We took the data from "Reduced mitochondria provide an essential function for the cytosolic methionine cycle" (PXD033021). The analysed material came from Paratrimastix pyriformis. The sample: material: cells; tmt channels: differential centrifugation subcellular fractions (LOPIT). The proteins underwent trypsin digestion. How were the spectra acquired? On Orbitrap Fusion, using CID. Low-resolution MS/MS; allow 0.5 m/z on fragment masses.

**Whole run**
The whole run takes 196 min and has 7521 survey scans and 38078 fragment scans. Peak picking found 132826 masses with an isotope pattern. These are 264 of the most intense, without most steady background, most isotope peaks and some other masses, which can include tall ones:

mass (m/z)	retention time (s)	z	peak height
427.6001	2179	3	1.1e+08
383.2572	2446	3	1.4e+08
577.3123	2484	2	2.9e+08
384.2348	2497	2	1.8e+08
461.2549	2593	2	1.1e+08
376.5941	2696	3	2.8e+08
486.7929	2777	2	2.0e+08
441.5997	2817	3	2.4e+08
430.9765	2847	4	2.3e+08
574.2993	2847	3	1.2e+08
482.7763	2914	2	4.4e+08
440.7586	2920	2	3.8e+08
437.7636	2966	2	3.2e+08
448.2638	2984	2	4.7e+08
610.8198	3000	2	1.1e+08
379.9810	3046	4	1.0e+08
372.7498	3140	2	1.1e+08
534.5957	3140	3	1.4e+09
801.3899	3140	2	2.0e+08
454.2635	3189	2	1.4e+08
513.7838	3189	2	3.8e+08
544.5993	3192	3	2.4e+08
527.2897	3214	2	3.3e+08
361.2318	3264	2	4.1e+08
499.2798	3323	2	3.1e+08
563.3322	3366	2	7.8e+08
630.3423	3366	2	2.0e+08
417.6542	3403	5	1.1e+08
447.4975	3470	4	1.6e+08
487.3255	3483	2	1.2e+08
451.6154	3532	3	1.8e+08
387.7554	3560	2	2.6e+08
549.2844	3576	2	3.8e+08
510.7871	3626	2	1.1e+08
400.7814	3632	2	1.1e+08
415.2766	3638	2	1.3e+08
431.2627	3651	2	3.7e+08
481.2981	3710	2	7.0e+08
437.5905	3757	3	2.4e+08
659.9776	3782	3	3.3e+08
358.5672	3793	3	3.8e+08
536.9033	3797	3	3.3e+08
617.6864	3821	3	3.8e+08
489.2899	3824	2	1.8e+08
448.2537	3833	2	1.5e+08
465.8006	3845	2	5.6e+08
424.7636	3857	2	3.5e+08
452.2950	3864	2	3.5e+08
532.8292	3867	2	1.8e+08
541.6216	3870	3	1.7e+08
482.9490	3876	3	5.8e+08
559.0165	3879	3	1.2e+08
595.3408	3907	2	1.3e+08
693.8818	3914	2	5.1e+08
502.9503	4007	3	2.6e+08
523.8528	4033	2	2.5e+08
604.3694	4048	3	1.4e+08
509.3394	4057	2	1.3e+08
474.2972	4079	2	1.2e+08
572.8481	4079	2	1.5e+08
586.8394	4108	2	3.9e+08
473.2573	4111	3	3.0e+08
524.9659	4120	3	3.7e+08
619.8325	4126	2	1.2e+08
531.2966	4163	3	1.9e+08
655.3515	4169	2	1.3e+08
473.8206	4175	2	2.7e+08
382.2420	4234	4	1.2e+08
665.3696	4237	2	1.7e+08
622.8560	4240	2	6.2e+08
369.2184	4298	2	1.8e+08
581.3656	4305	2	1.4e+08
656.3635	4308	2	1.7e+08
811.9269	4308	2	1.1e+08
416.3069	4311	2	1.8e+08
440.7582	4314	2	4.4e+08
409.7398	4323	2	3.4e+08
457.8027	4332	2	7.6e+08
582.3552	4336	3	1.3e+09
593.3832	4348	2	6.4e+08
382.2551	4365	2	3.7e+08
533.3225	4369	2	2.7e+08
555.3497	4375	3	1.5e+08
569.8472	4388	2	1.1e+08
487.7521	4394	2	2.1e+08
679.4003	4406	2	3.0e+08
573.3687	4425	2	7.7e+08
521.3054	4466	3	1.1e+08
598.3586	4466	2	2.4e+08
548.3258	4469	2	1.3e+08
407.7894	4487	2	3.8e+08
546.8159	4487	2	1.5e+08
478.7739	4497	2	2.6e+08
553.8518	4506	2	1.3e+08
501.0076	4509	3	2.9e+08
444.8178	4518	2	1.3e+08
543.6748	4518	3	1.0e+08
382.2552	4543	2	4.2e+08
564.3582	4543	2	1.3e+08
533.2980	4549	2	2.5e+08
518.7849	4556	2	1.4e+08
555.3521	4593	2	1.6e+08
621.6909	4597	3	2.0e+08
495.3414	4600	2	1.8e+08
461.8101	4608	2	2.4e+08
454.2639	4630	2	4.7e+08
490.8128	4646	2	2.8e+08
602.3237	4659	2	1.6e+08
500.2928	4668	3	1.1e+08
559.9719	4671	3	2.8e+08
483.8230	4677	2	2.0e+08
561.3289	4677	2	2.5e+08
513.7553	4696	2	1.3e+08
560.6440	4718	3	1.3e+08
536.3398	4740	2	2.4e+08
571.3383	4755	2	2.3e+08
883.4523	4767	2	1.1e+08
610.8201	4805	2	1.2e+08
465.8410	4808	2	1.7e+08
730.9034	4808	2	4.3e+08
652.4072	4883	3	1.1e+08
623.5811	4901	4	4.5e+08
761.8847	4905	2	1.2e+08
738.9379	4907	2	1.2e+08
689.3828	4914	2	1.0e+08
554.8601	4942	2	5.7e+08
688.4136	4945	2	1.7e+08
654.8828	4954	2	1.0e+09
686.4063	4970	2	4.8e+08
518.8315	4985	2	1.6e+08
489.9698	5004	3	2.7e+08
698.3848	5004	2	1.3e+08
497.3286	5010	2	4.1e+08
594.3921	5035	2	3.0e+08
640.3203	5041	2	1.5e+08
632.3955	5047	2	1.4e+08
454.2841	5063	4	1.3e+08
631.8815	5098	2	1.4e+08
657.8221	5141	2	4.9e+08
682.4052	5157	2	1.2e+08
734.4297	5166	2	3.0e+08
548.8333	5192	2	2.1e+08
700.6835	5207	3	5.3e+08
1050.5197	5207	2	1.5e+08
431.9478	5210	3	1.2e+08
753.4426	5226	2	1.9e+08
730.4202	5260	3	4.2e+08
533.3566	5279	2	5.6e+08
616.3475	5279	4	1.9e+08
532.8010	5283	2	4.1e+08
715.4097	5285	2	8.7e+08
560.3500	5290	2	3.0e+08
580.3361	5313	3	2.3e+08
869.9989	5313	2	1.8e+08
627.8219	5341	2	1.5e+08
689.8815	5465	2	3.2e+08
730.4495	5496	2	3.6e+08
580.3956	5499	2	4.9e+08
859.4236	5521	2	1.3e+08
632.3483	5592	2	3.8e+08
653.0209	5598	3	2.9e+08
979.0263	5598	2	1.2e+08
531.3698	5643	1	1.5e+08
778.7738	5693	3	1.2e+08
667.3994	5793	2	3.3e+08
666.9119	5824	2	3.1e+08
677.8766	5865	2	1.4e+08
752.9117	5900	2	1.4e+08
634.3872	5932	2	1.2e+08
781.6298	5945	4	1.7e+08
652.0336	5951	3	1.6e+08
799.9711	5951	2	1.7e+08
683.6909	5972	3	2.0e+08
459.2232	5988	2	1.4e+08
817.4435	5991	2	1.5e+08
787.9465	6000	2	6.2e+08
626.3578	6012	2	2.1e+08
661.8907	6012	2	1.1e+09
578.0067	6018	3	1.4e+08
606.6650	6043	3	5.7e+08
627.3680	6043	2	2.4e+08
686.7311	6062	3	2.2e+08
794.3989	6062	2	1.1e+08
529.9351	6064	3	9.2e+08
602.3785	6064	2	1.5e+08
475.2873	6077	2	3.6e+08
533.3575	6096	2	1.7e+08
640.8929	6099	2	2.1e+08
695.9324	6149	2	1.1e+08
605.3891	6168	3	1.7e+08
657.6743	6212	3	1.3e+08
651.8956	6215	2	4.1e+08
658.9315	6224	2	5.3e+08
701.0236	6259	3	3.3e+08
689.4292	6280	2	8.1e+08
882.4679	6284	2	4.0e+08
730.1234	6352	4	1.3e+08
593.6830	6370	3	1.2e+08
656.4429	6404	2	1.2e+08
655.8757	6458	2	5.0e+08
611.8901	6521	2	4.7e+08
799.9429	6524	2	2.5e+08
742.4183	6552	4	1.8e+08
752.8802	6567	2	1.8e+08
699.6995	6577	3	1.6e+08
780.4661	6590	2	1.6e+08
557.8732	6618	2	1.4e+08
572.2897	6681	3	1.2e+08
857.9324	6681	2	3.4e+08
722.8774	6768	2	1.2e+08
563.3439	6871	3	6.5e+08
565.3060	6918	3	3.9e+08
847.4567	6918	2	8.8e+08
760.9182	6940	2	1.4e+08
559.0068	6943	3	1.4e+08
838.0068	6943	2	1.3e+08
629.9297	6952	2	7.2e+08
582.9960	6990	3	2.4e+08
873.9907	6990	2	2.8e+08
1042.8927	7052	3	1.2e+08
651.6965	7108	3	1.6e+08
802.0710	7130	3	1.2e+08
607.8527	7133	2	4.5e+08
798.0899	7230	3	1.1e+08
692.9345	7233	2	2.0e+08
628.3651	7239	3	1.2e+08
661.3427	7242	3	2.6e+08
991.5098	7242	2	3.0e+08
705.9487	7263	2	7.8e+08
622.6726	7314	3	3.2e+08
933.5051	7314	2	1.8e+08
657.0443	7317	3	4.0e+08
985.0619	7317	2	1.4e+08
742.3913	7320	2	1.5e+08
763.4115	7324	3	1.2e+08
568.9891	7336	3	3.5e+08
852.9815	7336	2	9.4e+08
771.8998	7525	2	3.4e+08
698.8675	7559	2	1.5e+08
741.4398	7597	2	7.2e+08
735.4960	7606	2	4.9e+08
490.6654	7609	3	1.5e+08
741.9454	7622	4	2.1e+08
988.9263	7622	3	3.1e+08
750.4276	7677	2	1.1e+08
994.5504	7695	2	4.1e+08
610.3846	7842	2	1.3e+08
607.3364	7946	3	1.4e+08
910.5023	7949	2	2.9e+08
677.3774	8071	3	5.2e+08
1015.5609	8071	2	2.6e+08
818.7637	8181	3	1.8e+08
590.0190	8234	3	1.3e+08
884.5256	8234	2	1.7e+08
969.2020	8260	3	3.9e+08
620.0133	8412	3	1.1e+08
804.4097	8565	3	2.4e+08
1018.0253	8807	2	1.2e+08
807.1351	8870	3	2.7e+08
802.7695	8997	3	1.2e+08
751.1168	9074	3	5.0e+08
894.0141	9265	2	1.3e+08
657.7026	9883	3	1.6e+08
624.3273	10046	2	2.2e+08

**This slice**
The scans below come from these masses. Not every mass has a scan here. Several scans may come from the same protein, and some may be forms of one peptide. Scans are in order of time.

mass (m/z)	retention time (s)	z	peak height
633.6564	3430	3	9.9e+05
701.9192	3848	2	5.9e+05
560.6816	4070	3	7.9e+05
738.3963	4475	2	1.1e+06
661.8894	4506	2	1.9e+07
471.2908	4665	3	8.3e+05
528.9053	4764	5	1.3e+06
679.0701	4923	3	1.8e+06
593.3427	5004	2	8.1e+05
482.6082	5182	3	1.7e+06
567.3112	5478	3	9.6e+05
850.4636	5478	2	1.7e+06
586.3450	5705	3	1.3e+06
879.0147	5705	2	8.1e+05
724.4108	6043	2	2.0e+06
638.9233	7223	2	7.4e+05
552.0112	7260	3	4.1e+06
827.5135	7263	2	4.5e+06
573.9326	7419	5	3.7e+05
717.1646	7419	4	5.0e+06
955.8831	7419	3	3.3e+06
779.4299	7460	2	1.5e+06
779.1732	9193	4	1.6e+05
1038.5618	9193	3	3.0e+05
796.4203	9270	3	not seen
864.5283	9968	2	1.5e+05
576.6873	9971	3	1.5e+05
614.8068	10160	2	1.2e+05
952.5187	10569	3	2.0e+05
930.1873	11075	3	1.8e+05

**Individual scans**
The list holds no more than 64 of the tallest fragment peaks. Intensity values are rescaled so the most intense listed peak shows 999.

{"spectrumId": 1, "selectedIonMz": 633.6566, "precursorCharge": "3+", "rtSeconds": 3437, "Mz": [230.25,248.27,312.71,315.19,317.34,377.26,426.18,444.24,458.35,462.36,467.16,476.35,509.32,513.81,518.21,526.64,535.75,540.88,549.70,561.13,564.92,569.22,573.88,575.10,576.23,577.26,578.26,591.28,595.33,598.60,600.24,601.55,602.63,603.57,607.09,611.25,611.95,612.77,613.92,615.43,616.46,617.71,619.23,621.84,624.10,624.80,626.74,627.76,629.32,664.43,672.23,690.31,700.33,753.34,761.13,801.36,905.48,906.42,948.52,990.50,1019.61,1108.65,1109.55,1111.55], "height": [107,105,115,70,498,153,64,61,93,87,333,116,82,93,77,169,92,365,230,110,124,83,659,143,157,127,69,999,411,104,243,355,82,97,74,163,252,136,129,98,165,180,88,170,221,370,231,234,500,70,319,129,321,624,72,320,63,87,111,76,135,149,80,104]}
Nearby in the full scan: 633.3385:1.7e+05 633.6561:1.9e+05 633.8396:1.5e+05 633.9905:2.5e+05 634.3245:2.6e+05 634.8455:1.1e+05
Peak identities: 629.32 = y6 | 700.33 = y7 +A | 801.36 = y8 +T | 948.52 = y9 +F | 573.88 = y11^2 +PT | 509.32 = b3 +[TMT6plex]-AAH | 312.71 = b4^2 +D | 753.34 = b5 +E | 377.26 = b5^2 | 426.18 = b6^2 +P | 476.35 = b7^2 +T | 549.70 = b8^2 +F | 600.24 = b9^2 +T | 444.24 = y4-NH3 | 611.25 = y6-H2O | 564.92 = y11-H2O^2 | 540.88 = b8-H2O^2 | 591.28 = b9-H2O^2 | 626.74 = b10-H2O^2 | 627.76 = prec-H2O^3
Possible sequences:
* [TMT6plex]-AAHDEPTFTAPAQASR [0.99]
Protein: Vacuolar protein sorting-associated protein vps13 (PAPYR_9287, A0ABQ8UCD0)

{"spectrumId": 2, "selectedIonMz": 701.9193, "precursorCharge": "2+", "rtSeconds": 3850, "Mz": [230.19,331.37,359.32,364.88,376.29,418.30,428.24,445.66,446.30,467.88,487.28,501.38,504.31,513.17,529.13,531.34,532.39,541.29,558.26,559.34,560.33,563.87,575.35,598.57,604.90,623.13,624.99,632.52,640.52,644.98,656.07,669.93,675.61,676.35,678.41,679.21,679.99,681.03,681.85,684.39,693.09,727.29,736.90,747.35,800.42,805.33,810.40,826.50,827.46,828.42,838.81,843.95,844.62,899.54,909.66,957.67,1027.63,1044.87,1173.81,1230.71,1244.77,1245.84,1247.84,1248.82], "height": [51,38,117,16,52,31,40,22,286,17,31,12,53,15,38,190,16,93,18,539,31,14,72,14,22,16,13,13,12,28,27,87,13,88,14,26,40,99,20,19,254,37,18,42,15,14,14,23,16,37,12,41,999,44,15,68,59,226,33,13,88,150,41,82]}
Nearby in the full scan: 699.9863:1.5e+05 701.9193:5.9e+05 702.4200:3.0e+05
Peak identities: 376.29 = y1 +K[TMT6plex] | 504.31 = y2 +Q | 575.35 = y3 +A | 676.35 = y4 +T | 747.35 = y5 +A | 844.62 = y6 +P | 957.67 = y7 +I | 1044.87 = y8 +S | 359.32 = b1 +[TMT6plex]-E | 446.30 = b2 +S | 559.34 = b3 +I | 727.29 = b5 +PA | 828.42 = b6 +T | 899.54 = b7 +A | 487.28 = y2-NH3 | 826.50 = y6-H2O | 428.24 = b2-H2O | 541.29 = b3-H2O | 331.37 = a1 | 418.30 = a2 | 531.34 = a3 | 693.09 = prec-H2O^2 | 560.33 = b3 iso1
Possible sequences:
* [TMT6plex]-ESIPATAQK[TMT6plex] [0.99]
Protein: Polycystin cation channel PKD1/PKD2 domain-containing protein (PAPYR_1411, A0ABQ8USV5)

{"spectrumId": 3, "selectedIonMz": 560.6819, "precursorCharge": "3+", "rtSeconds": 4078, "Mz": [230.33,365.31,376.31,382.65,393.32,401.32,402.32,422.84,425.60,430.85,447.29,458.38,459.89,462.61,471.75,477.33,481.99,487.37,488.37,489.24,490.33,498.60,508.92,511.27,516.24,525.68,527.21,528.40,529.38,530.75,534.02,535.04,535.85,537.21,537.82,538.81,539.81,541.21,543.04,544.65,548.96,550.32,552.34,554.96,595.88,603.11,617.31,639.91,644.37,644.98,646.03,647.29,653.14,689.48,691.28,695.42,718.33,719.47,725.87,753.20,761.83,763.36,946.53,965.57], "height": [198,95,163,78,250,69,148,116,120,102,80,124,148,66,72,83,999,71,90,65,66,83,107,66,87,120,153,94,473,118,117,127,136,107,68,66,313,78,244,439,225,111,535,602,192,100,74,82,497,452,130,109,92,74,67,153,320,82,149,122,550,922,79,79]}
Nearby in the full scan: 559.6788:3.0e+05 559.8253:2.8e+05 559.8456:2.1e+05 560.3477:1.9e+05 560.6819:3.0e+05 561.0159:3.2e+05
Peak identities: 376.31 = y1 +K[TMT6plex] | 481.99 = y4^2 +TQK[TMT6plex] | 539.81 = y5^2 +D | 595.88 = y6^2 +I | 644.37 = y7^2 +P | 393.32 = b1 +[TMT6plex]-Y | 490.33 = b2 +P | 718.33 = b4 +ID | 653.14 = b7^2 +TQK[TMT6plex] | 401.32 = b5-H2O^2 | 365.31 = a1 | 554.96 = prec-H2O^3 | 719.47 = b4 iso1
Possible sequences:
* [TMT6plex]-YPIDTQK[TMT6plex]K[TMT6plex] [0.90]
Protein: AP complex subunit sigma (PAPYR_1738, A0ABQ8UU79)

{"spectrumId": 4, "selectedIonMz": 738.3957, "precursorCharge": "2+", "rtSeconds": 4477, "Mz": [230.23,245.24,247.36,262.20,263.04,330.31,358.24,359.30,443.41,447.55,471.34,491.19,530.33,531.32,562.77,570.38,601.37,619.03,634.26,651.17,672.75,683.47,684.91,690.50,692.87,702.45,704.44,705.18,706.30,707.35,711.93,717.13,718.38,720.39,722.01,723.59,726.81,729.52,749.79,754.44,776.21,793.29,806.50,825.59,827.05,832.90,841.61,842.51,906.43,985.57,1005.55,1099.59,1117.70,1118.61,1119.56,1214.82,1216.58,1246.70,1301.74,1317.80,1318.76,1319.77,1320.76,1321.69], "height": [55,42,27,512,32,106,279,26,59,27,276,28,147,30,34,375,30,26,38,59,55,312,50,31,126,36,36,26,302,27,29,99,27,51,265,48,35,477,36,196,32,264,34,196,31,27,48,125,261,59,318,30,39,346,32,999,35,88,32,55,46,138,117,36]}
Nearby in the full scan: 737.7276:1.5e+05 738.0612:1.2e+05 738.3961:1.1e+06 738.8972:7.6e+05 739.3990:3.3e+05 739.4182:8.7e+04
Peak identities: 262.20 = y2 +SR | 491.19 = y5 +GGD | 651.17 = y6 +C[Carbamidomethyl] | 793.29 = y8 +AA | 906.43 = y9 +I | 1005.55 = y10 +V | 1118.61 = y11 +I | 358.24 = b1 +[TMT6plex]-Q | 471.34 = b2 +I | 570.38 = b3 +V | 683.47 = b4 +I | 754.44 = b5 +A | 825.59 = b6 +A | 985.57 = b7 +C[Carbamidomethyl] | 1099.59 = b9 +GG | 1214.82 = b10 +D | 1301.74 = b11 +S | 634.26 = y6-NH3 | 704.44 = y7-H2O | 330.31 = a1 | 443.41 = a2 | 729.52 = prec-H2O^2 | 359.30 = b1 iso1 | 1119.56 = y11 iso1
Possible sequences:
* [TMT6plex]-QIVIAAC[Carbamidomethyl]GGDSR [0.99]
Protein: SAM-dependent methyltransferase (PAPYR_7326, A0ABQ8UFV0)

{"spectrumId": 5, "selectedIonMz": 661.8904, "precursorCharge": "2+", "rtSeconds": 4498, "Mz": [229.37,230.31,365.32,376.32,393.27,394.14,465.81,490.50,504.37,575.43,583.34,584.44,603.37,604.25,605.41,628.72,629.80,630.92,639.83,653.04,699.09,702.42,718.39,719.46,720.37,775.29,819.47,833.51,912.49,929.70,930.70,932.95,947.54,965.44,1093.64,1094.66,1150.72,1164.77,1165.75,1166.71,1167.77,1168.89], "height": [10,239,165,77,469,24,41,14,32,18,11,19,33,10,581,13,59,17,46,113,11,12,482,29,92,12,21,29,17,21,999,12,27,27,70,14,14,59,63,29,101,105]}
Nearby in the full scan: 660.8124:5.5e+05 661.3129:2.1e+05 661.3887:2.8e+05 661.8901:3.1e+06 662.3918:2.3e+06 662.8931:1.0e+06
Relative to scan 3, this peptide measures about 357.26 Da lighter. The peaks in common include scan 3's b1, b4 and y1. Shifted by that mass, divided by the ion's charge: that scan's y7^2 to 465.81 (y6^2 here).
Peak identities: 376.32 = y1 +K[TMT6plex] | 504.37 = y2 +Q | 605.41 = y3 +T | 720.37 = y4 +D | 833.51 = y5 +I | 930.70 = y6 +P | 465.81 = y6^2 | 393.27 = b1 +[TMT6plex]-Y | 603.37 = b3 +PI | 718.39 = b4 +D | 819.47 = b5 +T | 947.54 = b6 +Q | 702.42 = y4-H2O | 365.32 = a1 | 575.43 = a3 | 653.04 = prec-H2O^2 | 394.14 = b1 iso1 | 604.25 = b3 iso1 | 719.46 = b4 iso1
Possible sequences:
* [TMT6plex]-YPIDTQK[TMT6plex] [0.99]
Protein: AP complex subunit sigma (PAPYR_1738, A0ABQ8UU79)

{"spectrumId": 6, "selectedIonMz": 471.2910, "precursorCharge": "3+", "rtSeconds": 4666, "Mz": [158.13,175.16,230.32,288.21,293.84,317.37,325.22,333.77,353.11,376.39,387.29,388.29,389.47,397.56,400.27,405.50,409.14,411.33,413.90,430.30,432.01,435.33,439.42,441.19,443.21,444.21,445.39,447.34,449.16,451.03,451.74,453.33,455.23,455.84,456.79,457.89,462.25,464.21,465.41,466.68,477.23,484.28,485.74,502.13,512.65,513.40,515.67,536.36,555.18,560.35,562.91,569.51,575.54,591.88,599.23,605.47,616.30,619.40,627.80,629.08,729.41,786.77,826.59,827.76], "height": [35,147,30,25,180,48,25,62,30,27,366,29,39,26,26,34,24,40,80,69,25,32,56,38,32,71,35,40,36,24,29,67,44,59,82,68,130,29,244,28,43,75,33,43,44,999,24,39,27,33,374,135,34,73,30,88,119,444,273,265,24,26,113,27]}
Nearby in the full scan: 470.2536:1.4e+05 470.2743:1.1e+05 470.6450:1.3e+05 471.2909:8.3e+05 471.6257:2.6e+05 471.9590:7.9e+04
Peak identities: 175.16 = y1 +R | 288.21 = y2 +I | 387.29 = y3 +V | 616.30 = y5 +ND | 729.41 = y6 +L | 826.59 = y7 +P | 413.90 = y7^2 | 430.30 = b2 +[TMT6plex]-SL | 293.84 = b3^2 +R | 455.84 = b6^2 +PLN | 513.40 = b7^2 +D | 562.91 = b8^2 +V | 619.40 = b9^2 +I | 158.13 = y1-NH3 | 484.28 = y4-H2O | 465.41 = prec-H2O^3 | 388.29 = y3 iso1 | 827.76 = y7 iso1
Possible sequences:
* [TMT6plex]-SLRPLNDVIR [0.99]
Protein: Vacuolar protein sorting-associated protein vps13 (PAPYR_9287, A0ABQ8UCD0)

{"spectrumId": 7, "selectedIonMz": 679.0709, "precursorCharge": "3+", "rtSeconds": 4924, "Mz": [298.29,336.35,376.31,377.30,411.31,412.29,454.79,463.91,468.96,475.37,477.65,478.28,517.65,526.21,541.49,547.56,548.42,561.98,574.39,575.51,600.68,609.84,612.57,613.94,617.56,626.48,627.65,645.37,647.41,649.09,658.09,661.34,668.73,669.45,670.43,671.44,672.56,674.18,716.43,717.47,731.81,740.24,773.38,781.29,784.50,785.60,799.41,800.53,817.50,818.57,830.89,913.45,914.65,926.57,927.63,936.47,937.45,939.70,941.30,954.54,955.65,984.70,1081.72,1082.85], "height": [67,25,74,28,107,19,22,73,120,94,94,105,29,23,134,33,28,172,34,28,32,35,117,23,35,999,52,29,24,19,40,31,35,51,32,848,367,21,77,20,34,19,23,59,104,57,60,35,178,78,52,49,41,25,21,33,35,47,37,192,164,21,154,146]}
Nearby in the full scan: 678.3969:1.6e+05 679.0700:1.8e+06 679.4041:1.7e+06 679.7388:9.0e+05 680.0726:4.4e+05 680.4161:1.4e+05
Peak identities: 376.31 = y1 +K[TMT6plex] | 475.37 = y2 +V | 574.39 = y3 +V | 671.44 = y4 +P | 784.50 = y5 +L | 984.70 = y7 +AE | 1081.72 = y8 +P | 541.49 = y8^2 | 645.37 = b4 | 716.43 = b5 +A | 817.50 = b6 +T | 954.54 = b7 +H | 477.65 = b7^2 | 561.98 = b9^2 +PA | 626.48 = b10^2 +E | 468.96 = b7-H2O^2 | 672.56 = y4 iso1 | 717.47 = b5 iso1 | 785.60 = y5 iso1 | 818.57 = b6 iso1
Possible sequences:
* [TMT6plex]-TTNVATHPAELPVVK[TMT6plex] [0.99]
Protein: Vacuolar protein sorting-associated protein vps13 (PAPYR_9287, A0ABQ8UCD0)

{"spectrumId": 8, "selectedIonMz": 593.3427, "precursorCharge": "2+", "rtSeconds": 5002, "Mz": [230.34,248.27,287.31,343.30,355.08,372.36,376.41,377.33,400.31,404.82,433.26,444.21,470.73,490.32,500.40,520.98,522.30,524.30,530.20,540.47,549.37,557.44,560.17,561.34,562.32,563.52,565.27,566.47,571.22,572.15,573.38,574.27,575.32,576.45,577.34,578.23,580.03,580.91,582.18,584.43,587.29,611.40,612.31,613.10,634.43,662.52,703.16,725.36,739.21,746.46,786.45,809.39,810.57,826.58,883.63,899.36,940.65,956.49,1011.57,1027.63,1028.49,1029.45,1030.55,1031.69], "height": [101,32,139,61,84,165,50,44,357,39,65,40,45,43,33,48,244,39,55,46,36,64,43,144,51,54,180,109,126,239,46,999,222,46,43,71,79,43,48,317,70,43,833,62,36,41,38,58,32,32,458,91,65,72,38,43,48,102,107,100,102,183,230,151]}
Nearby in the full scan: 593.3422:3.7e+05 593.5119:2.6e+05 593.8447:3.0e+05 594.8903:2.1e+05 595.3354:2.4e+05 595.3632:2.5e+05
Peak identities: 574.27 = y6 | 786.45 = y8 +PD | 287.31 = b1 +[TMT6plex]-G | 400.31 = b2 +L | 612.31 = b4 +PD | 725.36 = b5 +I | 826.58 = b6 +T | 883.63 = b7 +G | 940.65 = b8 +G | 1011.57 = b9 +A | 444.21 = y5-NH3 | 372.36 = a2 | 584.43 = prec-H2O^2 | 575.32 = y6 iso1
Possible sequences:
* [TMT6plex]-GLPDITGGAR [0.99]
Protein: Uncharacterized protein (PAPYR_515, A0ABQ8UVU6)

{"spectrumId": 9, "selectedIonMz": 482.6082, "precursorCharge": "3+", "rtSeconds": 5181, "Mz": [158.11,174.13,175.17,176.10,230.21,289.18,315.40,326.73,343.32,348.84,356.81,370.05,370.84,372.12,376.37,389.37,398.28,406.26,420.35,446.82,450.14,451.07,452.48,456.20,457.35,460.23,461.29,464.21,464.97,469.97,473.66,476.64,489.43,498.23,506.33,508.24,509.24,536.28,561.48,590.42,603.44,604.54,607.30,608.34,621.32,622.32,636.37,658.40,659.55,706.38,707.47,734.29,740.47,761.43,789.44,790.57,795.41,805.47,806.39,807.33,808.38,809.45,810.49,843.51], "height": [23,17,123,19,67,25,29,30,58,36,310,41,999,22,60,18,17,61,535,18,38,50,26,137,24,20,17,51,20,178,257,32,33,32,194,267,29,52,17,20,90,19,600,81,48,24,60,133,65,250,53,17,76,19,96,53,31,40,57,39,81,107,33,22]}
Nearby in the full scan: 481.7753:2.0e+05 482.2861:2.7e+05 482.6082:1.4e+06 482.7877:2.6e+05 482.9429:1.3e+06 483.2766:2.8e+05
Peak identities: 175.17 = y1 +R | 508.24 = y4 +GFE | 607.30 = y5 +V | 706.38 = y6 +V | 843.51 = y7 +H | 343.32 = b1 +[TMT6plex]-L | 506.33 = b2 +Y | 603.44 = b3 +P | 740.47 = b4 +H | 370.84 = b4^2 | 420.35 = b5^2 +V | 469.97 = b6^2 +V | 636.37 = b9^2 +GFE | 158.11 = y1-NH3 | 509.24 = y4 iso1 | 604.54 = b3 iso1 | 608.34 = y5 iso1 | 707.47 = y6 iso1
Possible sequences:
* [TMT6plex]-LYPHVVGFER [0.99]
Protein: Vacuolar protein sorting-associated protein vps13 (PAPYR_9287, A0ABQ8UCD0)

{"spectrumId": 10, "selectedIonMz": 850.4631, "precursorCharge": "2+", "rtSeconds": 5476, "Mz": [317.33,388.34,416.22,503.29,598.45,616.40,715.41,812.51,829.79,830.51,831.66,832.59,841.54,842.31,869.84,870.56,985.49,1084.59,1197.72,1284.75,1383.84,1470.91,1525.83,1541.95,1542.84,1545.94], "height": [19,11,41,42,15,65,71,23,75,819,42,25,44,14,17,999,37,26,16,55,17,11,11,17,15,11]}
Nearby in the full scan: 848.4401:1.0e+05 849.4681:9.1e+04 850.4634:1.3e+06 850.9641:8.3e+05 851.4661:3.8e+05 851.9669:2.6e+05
Peak identities: 870.56 = y7 | 985.49 = y8 +D | 1084.59 = y9 +V | 317.33 = b1 +[TMT6plex]-S | 503.29 = b3 +VS | 616.40 = b4 +L | 715.41 = b5 +V | 830.51 = b6 +D | 1525.83 = b12 | 598.45 = b4-H2O | 812.51 = b6-H2O | 388.34 = a2 | 841.54 = prec-H2O^2 | 831.66 = b6 iso1
Possible sequences:
* [TMT6plex]-SVSLVDPNNELQR [0.99]
Protein: Uncharacterized protein (PAPYR_8494, A0ABQ8UAJ0)

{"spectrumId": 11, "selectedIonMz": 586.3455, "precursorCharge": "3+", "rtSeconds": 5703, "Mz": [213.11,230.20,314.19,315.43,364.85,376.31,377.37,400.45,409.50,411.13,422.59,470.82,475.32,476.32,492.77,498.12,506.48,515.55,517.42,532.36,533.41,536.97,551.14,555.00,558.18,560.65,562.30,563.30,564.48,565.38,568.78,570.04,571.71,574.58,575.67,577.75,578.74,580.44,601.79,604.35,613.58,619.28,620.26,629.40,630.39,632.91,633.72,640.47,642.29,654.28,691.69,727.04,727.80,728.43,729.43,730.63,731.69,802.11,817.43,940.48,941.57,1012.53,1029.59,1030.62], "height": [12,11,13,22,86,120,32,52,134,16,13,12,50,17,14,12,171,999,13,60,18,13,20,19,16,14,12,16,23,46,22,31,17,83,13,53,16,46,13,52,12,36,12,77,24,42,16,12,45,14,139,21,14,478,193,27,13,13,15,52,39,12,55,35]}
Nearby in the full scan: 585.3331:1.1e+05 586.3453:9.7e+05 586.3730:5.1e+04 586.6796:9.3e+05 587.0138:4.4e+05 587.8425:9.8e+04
Peak identities: 376.31 = y1 +K[TMT6plex] | 475.32 = y2 +V | 532.36 = y3 +G | 619.28 = y4 +S | 409.50 = y6^2 +PT | 1029.59 = y8 +PD | 515.55 = y8^2 | 629.40 = b4 | 728.43 = b5 +V | 364.85 = b5^2 | 940.48 = b7 +PD | 570.04 = b9^2 +PT | 691.69 = b12^2 +SGV | 506.48 = y8-H2O^2 | 727.04 = y12-H2O^2 | 604.35 = b10-H2O^2 | 632.91 = b11-H2O^2 | 377.37 = y1 iso1 | 476.32 = y2 iso1 | 533.41 = y3 iso1 | 620.26 = y4 iso1 | 630.39 = b4 iso1 | 729.43 = b5 iso1 | 941.57 = b7 iso1 | 1030.62 = y8 iso1
Possible sequences:
* [TMT6plex]-GQTLVPDPTSGVK[TMT6plex] [0.99]
Protein: Myb family protein (PAPYR_8036, A0ABQ8UIJ7)

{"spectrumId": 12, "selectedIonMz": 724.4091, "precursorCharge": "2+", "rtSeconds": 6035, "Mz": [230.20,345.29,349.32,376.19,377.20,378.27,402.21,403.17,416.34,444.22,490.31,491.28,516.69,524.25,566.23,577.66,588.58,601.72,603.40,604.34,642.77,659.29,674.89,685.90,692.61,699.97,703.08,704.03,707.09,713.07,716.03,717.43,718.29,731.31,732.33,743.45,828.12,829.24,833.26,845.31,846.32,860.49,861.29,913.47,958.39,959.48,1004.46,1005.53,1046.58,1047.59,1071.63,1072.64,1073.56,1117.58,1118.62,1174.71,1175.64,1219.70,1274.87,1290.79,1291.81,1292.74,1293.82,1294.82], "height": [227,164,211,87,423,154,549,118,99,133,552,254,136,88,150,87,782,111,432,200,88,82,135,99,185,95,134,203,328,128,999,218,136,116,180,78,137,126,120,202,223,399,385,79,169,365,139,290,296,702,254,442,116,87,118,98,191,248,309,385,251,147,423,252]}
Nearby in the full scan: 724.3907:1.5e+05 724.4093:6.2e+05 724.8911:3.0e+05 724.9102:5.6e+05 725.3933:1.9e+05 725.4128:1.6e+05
Peak identities: 402.21 = y4 | 717.43 = y7 +EGE | 845.31 = y8 +Q | 958.39 = y9 +L | 1071.63 = y10 +L | 377.20 = b1 +[TMT6plex]-F | 490.31 = b2 +L | 603.40 = b3 +L | 731.31 = b4 +Q | 860.49 = b5 +E | 1046.58 = b7 +GE | 1117.58 = b8 +A | 1174.71 = b9 +G | 349.32 = a1 | 378.27 = b1 iso1 | 403.17 = y4 iso1 | 604.34 = b3 iso1
Possible sequences:
* [TMT6plex]-FLLQEGEAGVR [0.99]
Protein: Vacuolar protein sorting-associated protein vps13 (PAPYR_9287, A0ABQ8UCD0)

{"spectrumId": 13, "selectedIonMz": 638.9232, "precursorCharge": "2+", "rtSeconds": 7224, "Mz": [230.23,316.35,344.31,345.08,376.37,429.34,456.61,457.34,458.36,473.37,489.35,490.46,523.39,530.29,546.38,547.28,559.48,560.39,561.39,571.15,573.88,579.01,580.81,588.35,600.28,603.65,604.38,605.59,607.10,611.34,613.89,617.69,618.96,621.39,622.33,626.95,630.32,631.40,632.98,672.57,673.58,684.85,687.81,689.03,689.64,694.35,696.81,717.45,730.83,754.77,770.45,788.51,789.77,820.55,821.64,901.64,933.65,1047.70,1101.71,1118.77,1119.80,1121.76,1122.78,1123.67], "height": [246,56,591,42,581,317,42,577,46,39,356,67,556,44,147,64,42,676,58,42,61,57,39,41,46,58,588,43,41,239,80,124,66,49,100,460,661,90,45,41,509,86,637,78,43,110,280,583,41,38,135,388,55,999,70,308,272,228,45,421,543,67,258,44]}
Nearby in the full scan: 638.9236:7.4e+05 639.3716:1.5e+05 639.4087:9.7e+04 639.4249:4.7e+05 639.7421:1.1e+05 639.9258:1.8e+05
Peak identities: 376.37 = y1 +K[TMT6plex] | 489.35 = y2 +L | 560.39 = y3 +A | 820.55 = y5 +LF | 933.65 = y6 +L | 344.31 = b1 +[TMT6plex]-N | 457.34 = b2 +L | 717.45 = b4 +LF | 788.51 = b5 +A | 901.64 = b6 +L | 770.45 = b5-H2O | 316.35 = a1 | 429.34 = a2 | 630.32 = prec-H2O^2 | 458.36 = b2 iso1 | 490.46 = y2 iso1 | 561.39 = y3 iso1 | 821.64 = y5 iso1
Possible sequences:
* [TMT6plex]-NLLFALK[TMT6plex] [0.50]
* [TMT6plex]-NLFLALK[TMT6plex] [0.20]
The order of two neighbouring residues is in doubt.
Protein: Uncharacterized protein (PAPYR_10683, A0ABQ8U972), if the peptide is right

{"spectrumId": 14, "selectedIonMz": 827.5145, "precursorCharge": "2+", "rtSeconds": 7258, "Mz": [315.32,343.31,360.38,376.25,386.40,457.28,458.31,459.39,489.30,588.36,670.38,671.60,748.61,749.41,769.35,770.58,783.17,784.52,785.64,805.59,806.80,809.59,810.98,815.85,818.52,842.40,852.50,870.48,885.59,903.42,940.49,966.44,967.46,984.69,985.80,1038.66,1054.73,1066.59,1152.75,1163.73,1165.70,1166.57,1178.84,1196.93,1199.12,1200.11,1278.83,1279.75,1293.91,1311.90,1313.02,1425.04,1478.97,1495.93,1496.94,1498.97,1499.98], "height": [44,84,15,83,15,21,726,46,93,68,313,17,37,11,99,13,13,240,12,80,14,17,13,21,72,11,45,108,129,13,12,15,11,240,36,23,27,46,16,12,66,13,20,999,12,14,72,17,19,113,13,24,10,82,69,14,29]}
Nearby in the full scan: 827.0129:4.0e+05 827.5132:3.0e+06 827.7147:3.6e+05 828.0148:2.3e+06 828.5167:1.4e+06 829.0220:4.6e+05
Peak identities: 376.25 = y1 +K[TMT6plex] | 489.30 = y2 +L | 588.36 = y3 +V | 784.52 = y5 +PV | 885.59 = y6 +T | 984.69 = y7 +V | 1196.93 = y9 +PD | 1311.90 = y10 +D | 343.31 = b1 +[TMT6plex]-I | 458.31 = b2 +D | 670.38 = b4 +PD | 769.35 = b5 +V | 870.48 = b6 +T | 1066.59 = b8 +PV | 1165.70 = b9 +V | 1278.83 = b10 +L | 1178.84 = y9-H2O | 852.50 = b6-H2O | 315.32 = a1 | 1038.66 = a8 | 818.52 = prec-H2O^2 | 459.39 = b2 iso1 | 785.64 = y5 iso1 | 985.80 = y7 iso1 | 1166.57 = b9 iso1 | 1279.75 = b10 iso1 | 1313.02 = y10 iso1
Possible sequences:
* [TMT6plex]-IDPDVTPVVLK[TMT6plex] [0.99]
Protein: Uncharacterized protein (PAPYR_8494, A0ABQ8UAJ0)

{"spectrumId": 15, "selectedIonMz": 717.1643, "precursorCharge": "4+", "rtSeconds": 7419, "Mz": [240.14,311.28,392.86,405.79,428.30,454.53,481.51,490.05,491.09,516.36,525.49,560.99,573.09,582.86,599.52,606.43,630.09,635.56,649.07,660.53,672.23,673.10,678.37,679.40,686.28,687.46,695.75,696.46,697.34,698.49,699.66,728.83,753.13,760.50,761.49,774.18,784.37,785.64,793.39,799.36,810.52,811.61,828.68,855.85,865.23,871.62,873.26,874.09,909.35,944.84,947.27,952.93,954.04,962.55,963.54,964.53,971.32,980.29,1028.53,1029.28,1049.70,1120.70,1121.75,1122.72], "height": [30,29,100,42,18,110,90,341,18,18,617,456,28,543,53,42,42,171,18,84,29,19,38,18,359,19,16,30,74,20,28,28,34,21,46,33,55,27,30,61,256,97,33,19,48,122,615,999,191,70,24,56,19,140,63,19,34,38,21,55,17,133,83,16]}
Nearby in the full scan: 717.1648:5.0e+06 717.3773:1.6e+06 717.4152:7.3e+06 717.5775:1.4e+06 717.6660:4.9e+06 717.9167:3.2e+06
Peak identities: 962.55 = y6 | 660.53 = y7^2 +K[TMT6plex] | 760.50 = y9^2 +EA | 873.26 = y11^2 +PE | 582.86 = y11^3 | 909.35 = y12^2 +A | 980.29 = y14^2 +AA | 1028.53 = y15^2 +P | 686.28 = y15^3 | 697.34 = b5 | 810.52 = b6 +L | 454.53 = b7^2 +P | 525.49 = b9^2 +AA | 1120.70 = b10 +A | 560.99 = b10^2 | 774.18 = b14^2 | 490.05 = y2 or b8^2 | 698.49 = b5 iso1 | 811.61 = b6 iso1 | 963.54 = y6 iso1 | 1121.75 = b10 iso1
Possible sequences:
* [TMT6plex]-ALPADLPAAAPEEAK[TMT6plex]PDFLNK[TMT6plex] [0.99]
Protein: RRP15-like protein (PAPYR_3575, A0ABQ8UQ78)

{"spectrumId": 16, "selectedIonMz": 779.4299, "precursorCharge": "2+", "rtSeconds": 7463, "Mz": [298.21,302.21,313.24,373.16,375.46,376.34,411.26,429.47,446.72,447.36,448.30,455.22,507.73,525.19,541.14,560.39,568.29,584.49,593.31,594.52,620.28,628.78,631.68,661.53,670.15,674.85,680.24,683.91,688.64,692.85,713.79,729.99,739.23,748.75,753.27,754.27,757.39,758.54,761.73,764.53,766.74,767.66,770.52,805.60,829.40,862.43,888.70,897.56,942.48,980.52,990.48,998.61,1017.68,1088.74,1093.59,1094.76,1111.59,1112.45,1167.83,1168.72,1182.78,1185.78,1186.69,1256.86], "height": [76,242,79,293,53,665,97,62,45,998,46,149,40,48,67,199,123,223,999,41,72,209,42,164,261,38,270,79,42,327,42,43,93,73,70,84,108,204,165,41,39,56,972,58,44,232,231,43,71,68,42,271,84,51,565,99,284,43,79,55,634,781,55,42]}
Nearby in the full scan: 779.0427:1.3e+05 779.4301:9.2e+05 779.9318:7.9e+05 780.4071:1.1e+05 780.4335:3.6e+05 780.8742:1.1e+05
Peak identities: 376.34 = y1 +K[TMT6plex] | 447.36 = y2 +A | 560.39 = y3 +L | 661.53 = y4 +T | 888.70 = y6 +LN | 1017.68 = y7 +E | 1088.74 = y8 +A | 1185.78 = y9 +P | 593.31 = y9^2 | 1256.86 = y10 +A | 692.85 = y11^2 +Q | 302.21 = b2 +[Acetyl]-MQ | 373.16 = b3 +A | 897.56 = b8 | 998.61 = b9 +T | 1111.59 = b10 +L | 1182.78 = b11 +A | 758.54 = y5-NH3 | 1167.83 = y9-H2O | 584.49 = y9-H2O^2 | 980.52 = b9-H2O | 1093.59 = b10-H2O | 770.52 = prec-H2O^2 | 448.30 = y2 iso1 | 1094.76 = b10-H2O iso1 | 1112.45 = b10 iso1 | 1186.69 = y9 iso1
Possible sequences:
* [Acetyl]-MQAPAELNTLAK[TMT6plex] [0.99]
Protein: SAM-dependent methyltransferase (PAPYR_7326, A0ABQ8UFV0)

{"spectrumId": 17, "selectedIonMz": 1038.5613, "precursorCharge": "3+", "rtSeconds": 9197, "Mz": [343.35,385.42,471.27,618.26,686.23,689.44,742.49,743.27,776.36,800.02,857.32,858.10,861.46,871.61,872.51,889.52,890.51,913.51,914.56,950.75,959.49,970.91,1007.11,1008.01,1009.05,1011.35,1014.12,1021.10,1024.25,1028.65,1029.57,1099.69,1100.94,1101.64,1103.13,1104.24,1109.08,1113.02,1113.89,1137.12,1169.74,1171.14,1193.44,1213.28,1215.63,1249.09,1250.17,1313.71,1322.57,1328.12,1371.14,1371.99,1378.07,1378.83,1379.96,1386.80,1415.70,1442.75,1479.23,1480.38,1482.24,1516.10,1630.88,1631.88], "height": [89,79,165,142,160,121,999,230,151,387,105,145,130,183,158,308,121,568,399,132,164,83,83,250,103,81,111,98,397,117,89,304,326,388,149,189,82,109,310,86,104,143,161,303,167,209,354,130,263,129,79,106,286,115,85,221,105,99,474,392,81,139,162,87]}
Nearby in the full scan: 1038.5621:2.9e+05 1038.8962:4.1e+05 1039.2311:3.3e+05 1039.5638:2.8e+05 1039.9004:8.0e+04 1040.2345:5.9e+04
Peak identities: 913.51 = y9 | 1028.65 = y10 +D | 686.23 = y13^2 +RDA | 742.49 = y14^2 +L | 800.02 = y15^2 +D | 857.32 = y16^2 +D | 1113.02 = y21^2 | 1169.74 = y22^2 +I | 1213.28 = y23^2 +S | 1249.09 = y24^2 +A | 1322.57 = y25^2 +F | 343.35 = b1 +[TMT6plex]-L | 471.27 = b2 +Q | 618.26 = b3 +F | 689.44 = b4 +A | 776.36 = b5 +S | 889.52 = b6 +I | 1630.88 = b13 | 950.75 = b15^2 +LR | 1100.94 = b18^2 +DAD | 1193.44 = b20^2 +AI | 1250.17 = b21^2 +I | 1328.12 = b23^2 +VG | 1371.14 = b24^2 +S | 1104.24 = y21-H2O^2 | 1008.01 = y19^2 or b16^2 | 1099.69 = b8 or y11 | 890.51 = b6 iso1 | 914.56 = y9 iso1 | 1029.57 = y10 iso1 | 1631.88 = b13 iso1
Possible sequences:
* [TMT6plex]-LQFASIPIATEDDLRDADAIIVGSPTR [0.99]
Protein: p-benzoquinone reductase (PAPYR_3704, A0ABQ8UPC5)

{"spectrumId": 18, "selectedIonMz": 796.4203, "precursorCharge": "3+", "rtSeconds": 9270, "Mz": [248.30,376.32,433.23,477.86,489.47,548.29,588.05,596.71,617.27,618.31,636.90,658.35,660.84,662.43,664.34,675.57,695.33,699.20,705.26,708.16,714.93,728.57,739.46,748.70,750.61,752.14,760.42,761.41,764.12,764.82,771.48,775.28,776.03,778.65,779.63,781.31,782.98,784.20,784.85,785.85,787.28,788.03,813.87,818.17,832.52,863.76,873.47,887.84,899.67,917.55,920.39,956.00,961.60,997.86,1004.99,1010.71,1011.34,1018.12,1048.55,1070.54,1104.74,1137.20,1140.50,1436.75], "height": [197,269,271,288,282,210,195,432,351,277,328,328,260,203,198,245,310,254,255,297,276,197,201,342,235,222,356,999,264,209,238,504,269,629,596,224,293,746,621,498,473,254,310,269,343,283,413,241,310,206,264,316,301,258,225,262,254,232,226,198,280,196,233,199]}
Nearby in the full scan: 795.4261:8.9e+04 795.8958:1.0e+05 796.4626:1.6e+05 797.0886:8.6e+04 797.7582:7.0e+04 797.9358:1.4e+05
Peak identities: 664.34 = y5 | 761.41 = y6 +P | 832.52 = y7 +A | 961.60 = y8 +E | 1048.55 = y9 +S | 658.35 = b4 | 873.47 = b6 +SQ | 596.71 = b9^2 +FDG | 778.65 = b12^2 +FSE | 813.87 = b13^2 +A | 588.05 = b9-H2O^2
Possible sequences:
* [TMT6plex]-TTLLSQFDGFSEAPFTLQR [0.90]
Protein: Serine/threonine-protein phosphatase 4 regulatory subunit 2 (PAPYR_7471, A0ABQ8UD30)

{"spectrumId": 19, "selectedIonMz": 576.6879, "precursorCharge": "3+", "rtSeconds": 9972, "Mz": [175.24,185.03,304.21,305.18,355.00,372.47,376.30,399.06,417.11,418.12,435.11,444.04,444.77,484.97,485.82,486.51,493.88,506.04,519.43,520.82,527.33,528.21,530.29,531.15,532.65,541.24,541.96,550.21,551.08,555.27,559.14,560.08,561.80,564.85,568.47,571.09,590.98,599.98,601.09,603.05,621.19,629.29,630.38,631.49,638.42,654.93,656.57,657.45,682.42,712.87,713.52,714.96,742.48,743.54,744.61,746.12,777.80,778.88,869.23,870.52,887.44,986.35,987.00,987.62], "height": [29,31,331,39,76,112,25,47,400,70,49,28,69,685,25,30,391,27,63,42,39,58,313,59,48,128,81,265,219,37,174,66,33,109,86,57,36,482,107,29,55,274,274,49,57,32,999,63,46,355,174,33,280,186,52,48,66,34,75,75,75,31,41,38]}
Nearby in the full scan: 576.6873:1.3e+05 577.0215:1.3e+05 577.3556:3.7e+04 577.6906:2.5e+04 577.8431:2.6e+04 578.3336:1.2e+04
Peak identities: 175.24 = y1 +R | 304.21 = y2 +E | 417.11 = y3 +L | 530.29 = y4 +L | 629.29 = y5 +V | 742.48 = y6 +I | 372.47 = b5^2 | 887.44 = b7 +GS | 599.98 = b10^2 +VIV | 656.57 = b11^2 +L | 712.87 = b12^2 +L | 484.97 = b8-H2O^2 | 550.21 = b9^2 or y10^2 | 418.12 = y3 iso1 | 531.15 = y4 iso1
Possible sequences:
* [TMT6plex]-LSAELGSVIVLLER [0.99]
Protein: Vacuolar protein sorting-associated protein vps13 (PAPYR_9287, A0ABQ8UCD0)

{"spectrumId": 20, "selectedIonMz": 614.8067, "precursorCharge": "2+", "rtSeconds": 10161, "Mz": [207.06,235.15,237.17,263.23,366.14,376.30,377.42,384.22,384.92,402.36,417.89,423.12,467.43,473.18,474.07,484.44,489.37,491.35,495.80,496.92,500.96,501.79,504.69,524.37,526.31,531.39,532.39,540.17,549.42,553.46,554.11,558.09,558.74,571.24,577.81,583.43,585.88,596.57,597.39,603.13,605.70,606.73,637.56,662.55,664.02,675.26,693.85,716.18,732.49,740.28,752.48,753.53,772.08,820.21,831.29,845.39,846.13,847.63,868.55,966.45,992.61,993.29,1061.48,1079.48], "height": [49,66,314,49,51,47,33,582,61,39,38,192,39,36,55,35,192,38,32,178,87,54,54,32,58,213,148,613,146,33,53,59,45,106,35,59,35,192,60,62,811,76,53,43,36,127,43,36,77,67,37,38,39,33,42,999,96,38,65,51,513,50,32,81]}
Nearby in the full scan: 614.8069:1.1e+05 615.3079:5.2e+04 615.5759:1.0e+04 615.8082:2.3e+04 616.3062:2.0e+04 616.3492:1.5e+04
Peak identities: 237.17 = y2 +SM | 384.22 = y3 +F | 740.28 = y6 +WGI | 868.55 = y7 +Q | 489.37 = b2 +[TMT6plex]-MQ | 675.26 = b3 +W | 732.49 = b4 +G | 845.39 = b5 +I | 992.61 = b6 +F | 1079.48 = b7 +S | 366.14 = y3-H2O | 605.70 = prec-H2O^2
Possible sequences:
* [TMT6plex]-MQWGIFSM [0.99]
Protein: Myb family protein (PAPYR_8036, A0ABQ8UIJ7)

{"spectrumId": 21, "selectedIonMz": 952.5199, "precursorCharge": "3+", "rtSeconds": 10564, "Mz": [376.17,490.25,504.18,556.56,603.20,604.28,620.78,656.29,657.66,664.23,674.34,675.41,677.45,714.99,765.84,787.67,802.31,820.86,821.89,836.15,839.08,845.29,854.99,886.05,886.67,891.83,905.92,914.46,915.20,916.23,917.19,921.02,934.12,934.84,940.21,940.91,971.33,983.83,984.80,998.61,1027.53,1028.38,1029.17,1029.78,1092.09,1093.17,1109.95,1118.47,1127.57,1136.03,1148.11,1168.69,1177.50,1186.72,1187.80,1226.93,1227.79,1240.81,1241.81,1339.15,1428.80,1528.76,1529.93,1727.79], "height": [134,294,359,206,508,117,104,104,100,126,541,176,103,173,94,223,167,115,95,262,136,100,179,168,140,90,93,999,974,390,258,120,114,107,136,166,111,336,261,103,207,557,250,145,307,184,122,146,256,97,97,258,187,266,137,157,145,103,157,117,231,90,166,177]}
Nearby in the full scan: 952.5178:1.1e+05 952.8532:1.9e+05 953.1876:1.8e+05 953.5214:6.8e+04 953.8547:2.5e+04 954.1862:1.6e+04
Peak identities: 376.17 = y1 +K[TMT6plex] | 490.25 = y2 +N | 787.67 = y5 +LAL | 886.67 = y6 +V | 983.83 = y7 +P | 556.56 = y8^2 +Q | 1428.80 = y11 +TSE | 886.05 = y14^2 +TQL | 914.46 = y15^2 +G | 971.33 = y16^2 +L | 1027.53 = y17^2 +I | 504.18 = b4 | 802.31 = b7 +VAQ | 1028.38 = b9 +IL | 1186.72 = b11 +GT | 1528.76 = b14 +QLT | 603.20 = b5 or y3 | 656.29 = b6-H2O or y4-H2O | 674.34 = y4 or b6 | 1127.57 = y19^2 or b21^2 | 1240.81 = y9 or b23^2 | 984.80 = y7 iso1 | 1187.80 = b11 iso1
Possible sequences:
* [Acetyl]-M[Oxidation]ENAVAQILGTQLTSEQPVLALNK[TMT6plex] [0.99]
Protein: RRP15-like protein (PAPYR_3575, A0ABQ8UQ78)

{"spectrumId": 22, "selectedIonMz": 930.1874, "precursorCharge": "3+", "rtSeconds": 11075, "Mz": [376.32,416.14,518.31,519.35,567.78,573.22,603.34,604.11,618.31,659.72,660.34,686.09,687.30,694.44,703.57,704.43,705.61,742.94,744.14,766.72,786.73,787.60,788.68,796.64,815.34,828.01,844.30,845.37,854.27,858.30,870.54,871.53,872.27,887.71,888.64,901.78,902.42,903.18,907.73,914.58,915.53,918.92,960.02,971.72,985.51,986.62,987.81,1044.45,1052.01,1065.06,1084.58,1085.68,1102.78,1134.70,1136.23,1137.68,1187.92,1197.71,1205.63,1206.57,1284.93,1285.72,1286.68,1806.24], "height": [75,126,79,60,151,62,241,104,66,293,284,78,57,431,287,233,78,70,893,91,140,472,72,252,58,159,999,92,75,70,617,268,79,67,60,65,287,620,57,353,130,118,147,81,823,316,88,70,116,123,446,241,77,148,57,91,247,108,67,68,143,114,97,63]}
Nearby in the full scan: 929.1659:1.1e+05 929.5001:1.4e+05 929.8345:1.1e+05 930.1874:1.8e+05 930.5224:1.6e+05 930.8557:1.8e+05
Against scan 10, this peptide measures about 1088.63 Da heavier. Shared peaks include that scan's y7, y8 and y9.
Peak identities: 416.14 = y3 +LQR | 870.54 = y7 | 985.51 = y8 +D | 1084.58 = y9 +V | 1197.71 = y10 +L | 1284.93 = y11 +S | 828.01 = y15^2 | 603.34 = b3 +[TMT6plex]-LLF | 971.72 = b7 | 1134.70 = b8 +Y | 1205.63 = b9 +A | 703.57 = b11^2 +LS | 796.64 = b13^2 +VS | 902.42 = b15^2 +LV | 960.02 = b16^2 +D | 694.44 = b11-H2O^2 | 744.14 = b12-H2O^2 | 787.60 = b13-H2O^2 | 844.30 = b14-H2O^2 | 871.53 = y7 iso1 | 986.62 = y8 iso1 | 1085.68 = y9 iso1
Possible sequences:
* [TMT6plex]-LLFTPGLYALSVSLVDPNNELQR [0.99]
Protein: Uncharacterized protein (PAPYR_8494, A0ABQ8UAJ0)

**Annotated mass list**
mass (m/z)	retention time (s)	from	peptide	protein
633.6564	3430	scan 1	[TMT6plex]-AAHDEPTFTAPAQASR	Vacuolar protein sorting-associated protein vps13 (A0ABQ8UCD0)
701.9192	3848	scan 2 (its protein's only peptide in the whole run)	[TMT6plex]-ESIPATAQK[TMT6plex]	Polycystin cation channel PKD1/PKD2 domain-containing protein (A0ABQ8USV5) (rests on one peptide)
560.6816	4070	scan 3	[TMT6plex]-YPIDTQK[TMT6plex]K[TMT6plex]	AP complex subunit sigma (A0ABQ8UU79)
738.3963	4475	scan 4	[TMT6plex]-QIVIAAC[Carbamidomethyl]GGDSR	SAM-dependent methyltransferase (A0ABQ8UFV0)
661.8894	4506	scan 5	[TMT6plex]-YPIDTQK[TMT6plex]	AP complex subunit sigma (A0ABQ8UU79)
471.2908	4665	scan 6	[TMT6plex]-SLRPLNDVIR	Vacuolar protein sorting-associated protein vps13 (A0ABQ8UCD0)
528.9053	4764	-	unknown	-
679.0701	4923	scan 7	[TMT6plex]-TTNVATHPAELPVVK[TMT6plex]	Vacuolar protein sorting-associated protein vps13 (A0ABQ8UCD0)
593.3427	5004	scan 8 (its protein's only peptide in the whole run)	[TMT6plex]-GLPDITGGAR	Uncharacterized protein (A0ABQ8UVU6) (rests on one peptide)
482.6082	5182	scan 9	[TMT6plex]-LYPHVVGFER	Vacuolar protein sorting-associated protein vps13 (A0ABQ8UCD0)
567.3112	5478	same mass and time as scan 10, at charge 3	[TMT6plex]-SVSLVDPNNELQR	Uncharacterized protein (A0ABQ8UAJ0)
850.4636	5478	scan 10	[TMT6plex]-SVSLVDPNNELQR	Uncharacterized protein (A0ABQ8UAJ0)
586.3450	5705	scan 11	[TMT6plex]-GQTLVPDPTSGVK[TMT6plex]	Myb family protein (A0ABQ8UIJ7)
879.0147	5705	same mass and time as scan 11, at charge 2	[TMT6plex]-GQTLVPDPTSGVK[TMT6plex]	Myb family protein (A0ABQ8UIJ7)
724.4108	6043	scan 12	[TMT6plex]-FLLQEGEAGVR	Vacuolar protein sorting-associated protein vps13 (A0ABQ8UCD0)
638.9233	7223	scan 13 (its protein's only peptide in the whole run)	[TMT6plex]-NLLFALK[TMT6plex] (only a guess)	Uncharacterized protein (A0ABQ8U972), if the peptide is right (rests on one peptide)
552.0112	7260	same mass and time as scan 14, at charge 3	[TMT6plex]-IDPDVTPVVLK[TMT6plex]	Uncharacterized protein (A0ABQ8UAJ0)
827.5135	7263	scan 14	[TMT6plex]-IDPDVTPVVLK[TMT6plex]	Uncharacterized protein (A0ABQ8UAJ0)
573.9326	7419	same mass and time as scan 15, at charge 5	[TMT6plex]-ALPADLPAAAPEEAK[TMT6plex]PDFLNK[TMT6plex]	RRP15-like protein (A0ABQ8UQ78)
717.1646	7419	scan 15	[TMT6plex]-ALPADLPAAAPEEAK[TMT6plex]PDFLNK[TMT6plex]	RRP15-like protein (A0ABQ8UQ78)
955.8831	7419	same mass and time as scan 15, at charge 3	[TMT6plex]-ALPADLPAAAPEEAK[TMT6plex]PDFLNK[TMT6plex]	RRP15-like protein (A0ABQ8UQ78)
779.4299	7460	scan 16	[Acetyl]-MQAPAELNTLAK[TMT6plex]	SAM-dependent methyltransferase (A0ABQ8UFV0)
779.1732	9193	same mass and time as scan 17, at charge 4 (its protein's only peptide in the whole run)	[TMT6plex]-LQFASIPIATEDDLRDADAIIVGSPTR	p-benzoquinone reductase (A0ABQ8UPC5) (rests on one peptide)
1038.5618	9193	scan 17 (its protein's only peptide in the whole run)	[TMT6plex]-LQFASIPIATEDDLRDADAIIVGSPTR	p-benzoquinone reductase (A0ABQ8UPC5) (rests on one peptide)
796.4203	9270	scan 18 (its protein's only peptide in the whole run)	[TMT6plex]-TTLLSQFDGFSEAPFTLQR	Serine/threonine-protein phosphatase 4 regulatory subunit 2 (A0ABQ8UD30) (rests on one peptide)
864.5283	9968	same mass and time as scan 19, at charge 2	[TMT6plex]-LSAELGSVIVLLER	Vacuolar protein sorting-associated protein vps13 (A0ABQ8UCD0)
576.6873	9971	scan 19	[TMT6plex]-LSAELGSVIVLLER	Vacuolar protein sorting-associated protein vps13 (A0ABQ8UCD0)
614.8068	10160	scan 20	[TMT6plex]-MQWGIFSM	Myb family protein (A0ABQ8UIJ7)
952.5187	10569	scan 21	[Acetyl]-M[Oxidation]ENAVAQILGTQLTSEQPVLALNK[TMT6plex]	RRP15-like protein (A0ABQ8UQ78)
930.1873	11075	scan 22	[TMT6plex]-LLFTPGLYALSVSLVDPNNELQR	Uncharacterized protein (A0ABQ8UAJ0)

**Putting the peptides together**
- Scans 1, 6, 7, 9, 12 and 19: 6 peptides of Vacuolar protein sorting-associated protein vps13 (PAPYR_9287, A0ABQ8UCD0). These scans cover residues 374-384, 1009-1018, 1448-1461, 1505-1514, 1717-1732 and 1810-1824 of its 2165 residues.
- Scans 3 and 5: 2 peptides of AP complex subunit sigma (PAPYR_1738, A0ABQ8UU79). These scans cover residues 23-30 of its 154 residues.
- Scans 4 and 16: 2 peptides of SAM-dependent methyltransferase (PAPYR_7326, A0ABQ8UFV0). These scans cover residues 1-12 and 90-101 of its 908 residues.
- Scans 10, 14 and 22: 3 peptides of Uncharacterized protein (PAPYR_8494, A0ABQ8UAJ0). These scans cover residues 23-33 and 135-157 of its 496 residues.
- Scans 11 and 20: 2 peptides of Myb family protein (PAPYR_8036, A0ABQ8UIJ7). These scans cover residues 22-34 and 96-103 of its 427 residues.
- Scans 15 and 21: 2 peptides of RRP15-like protein (PAPYR_3575, A0ABQ8UQ78). These scans cover residues 1-24 and 121-141 of its 221 residues.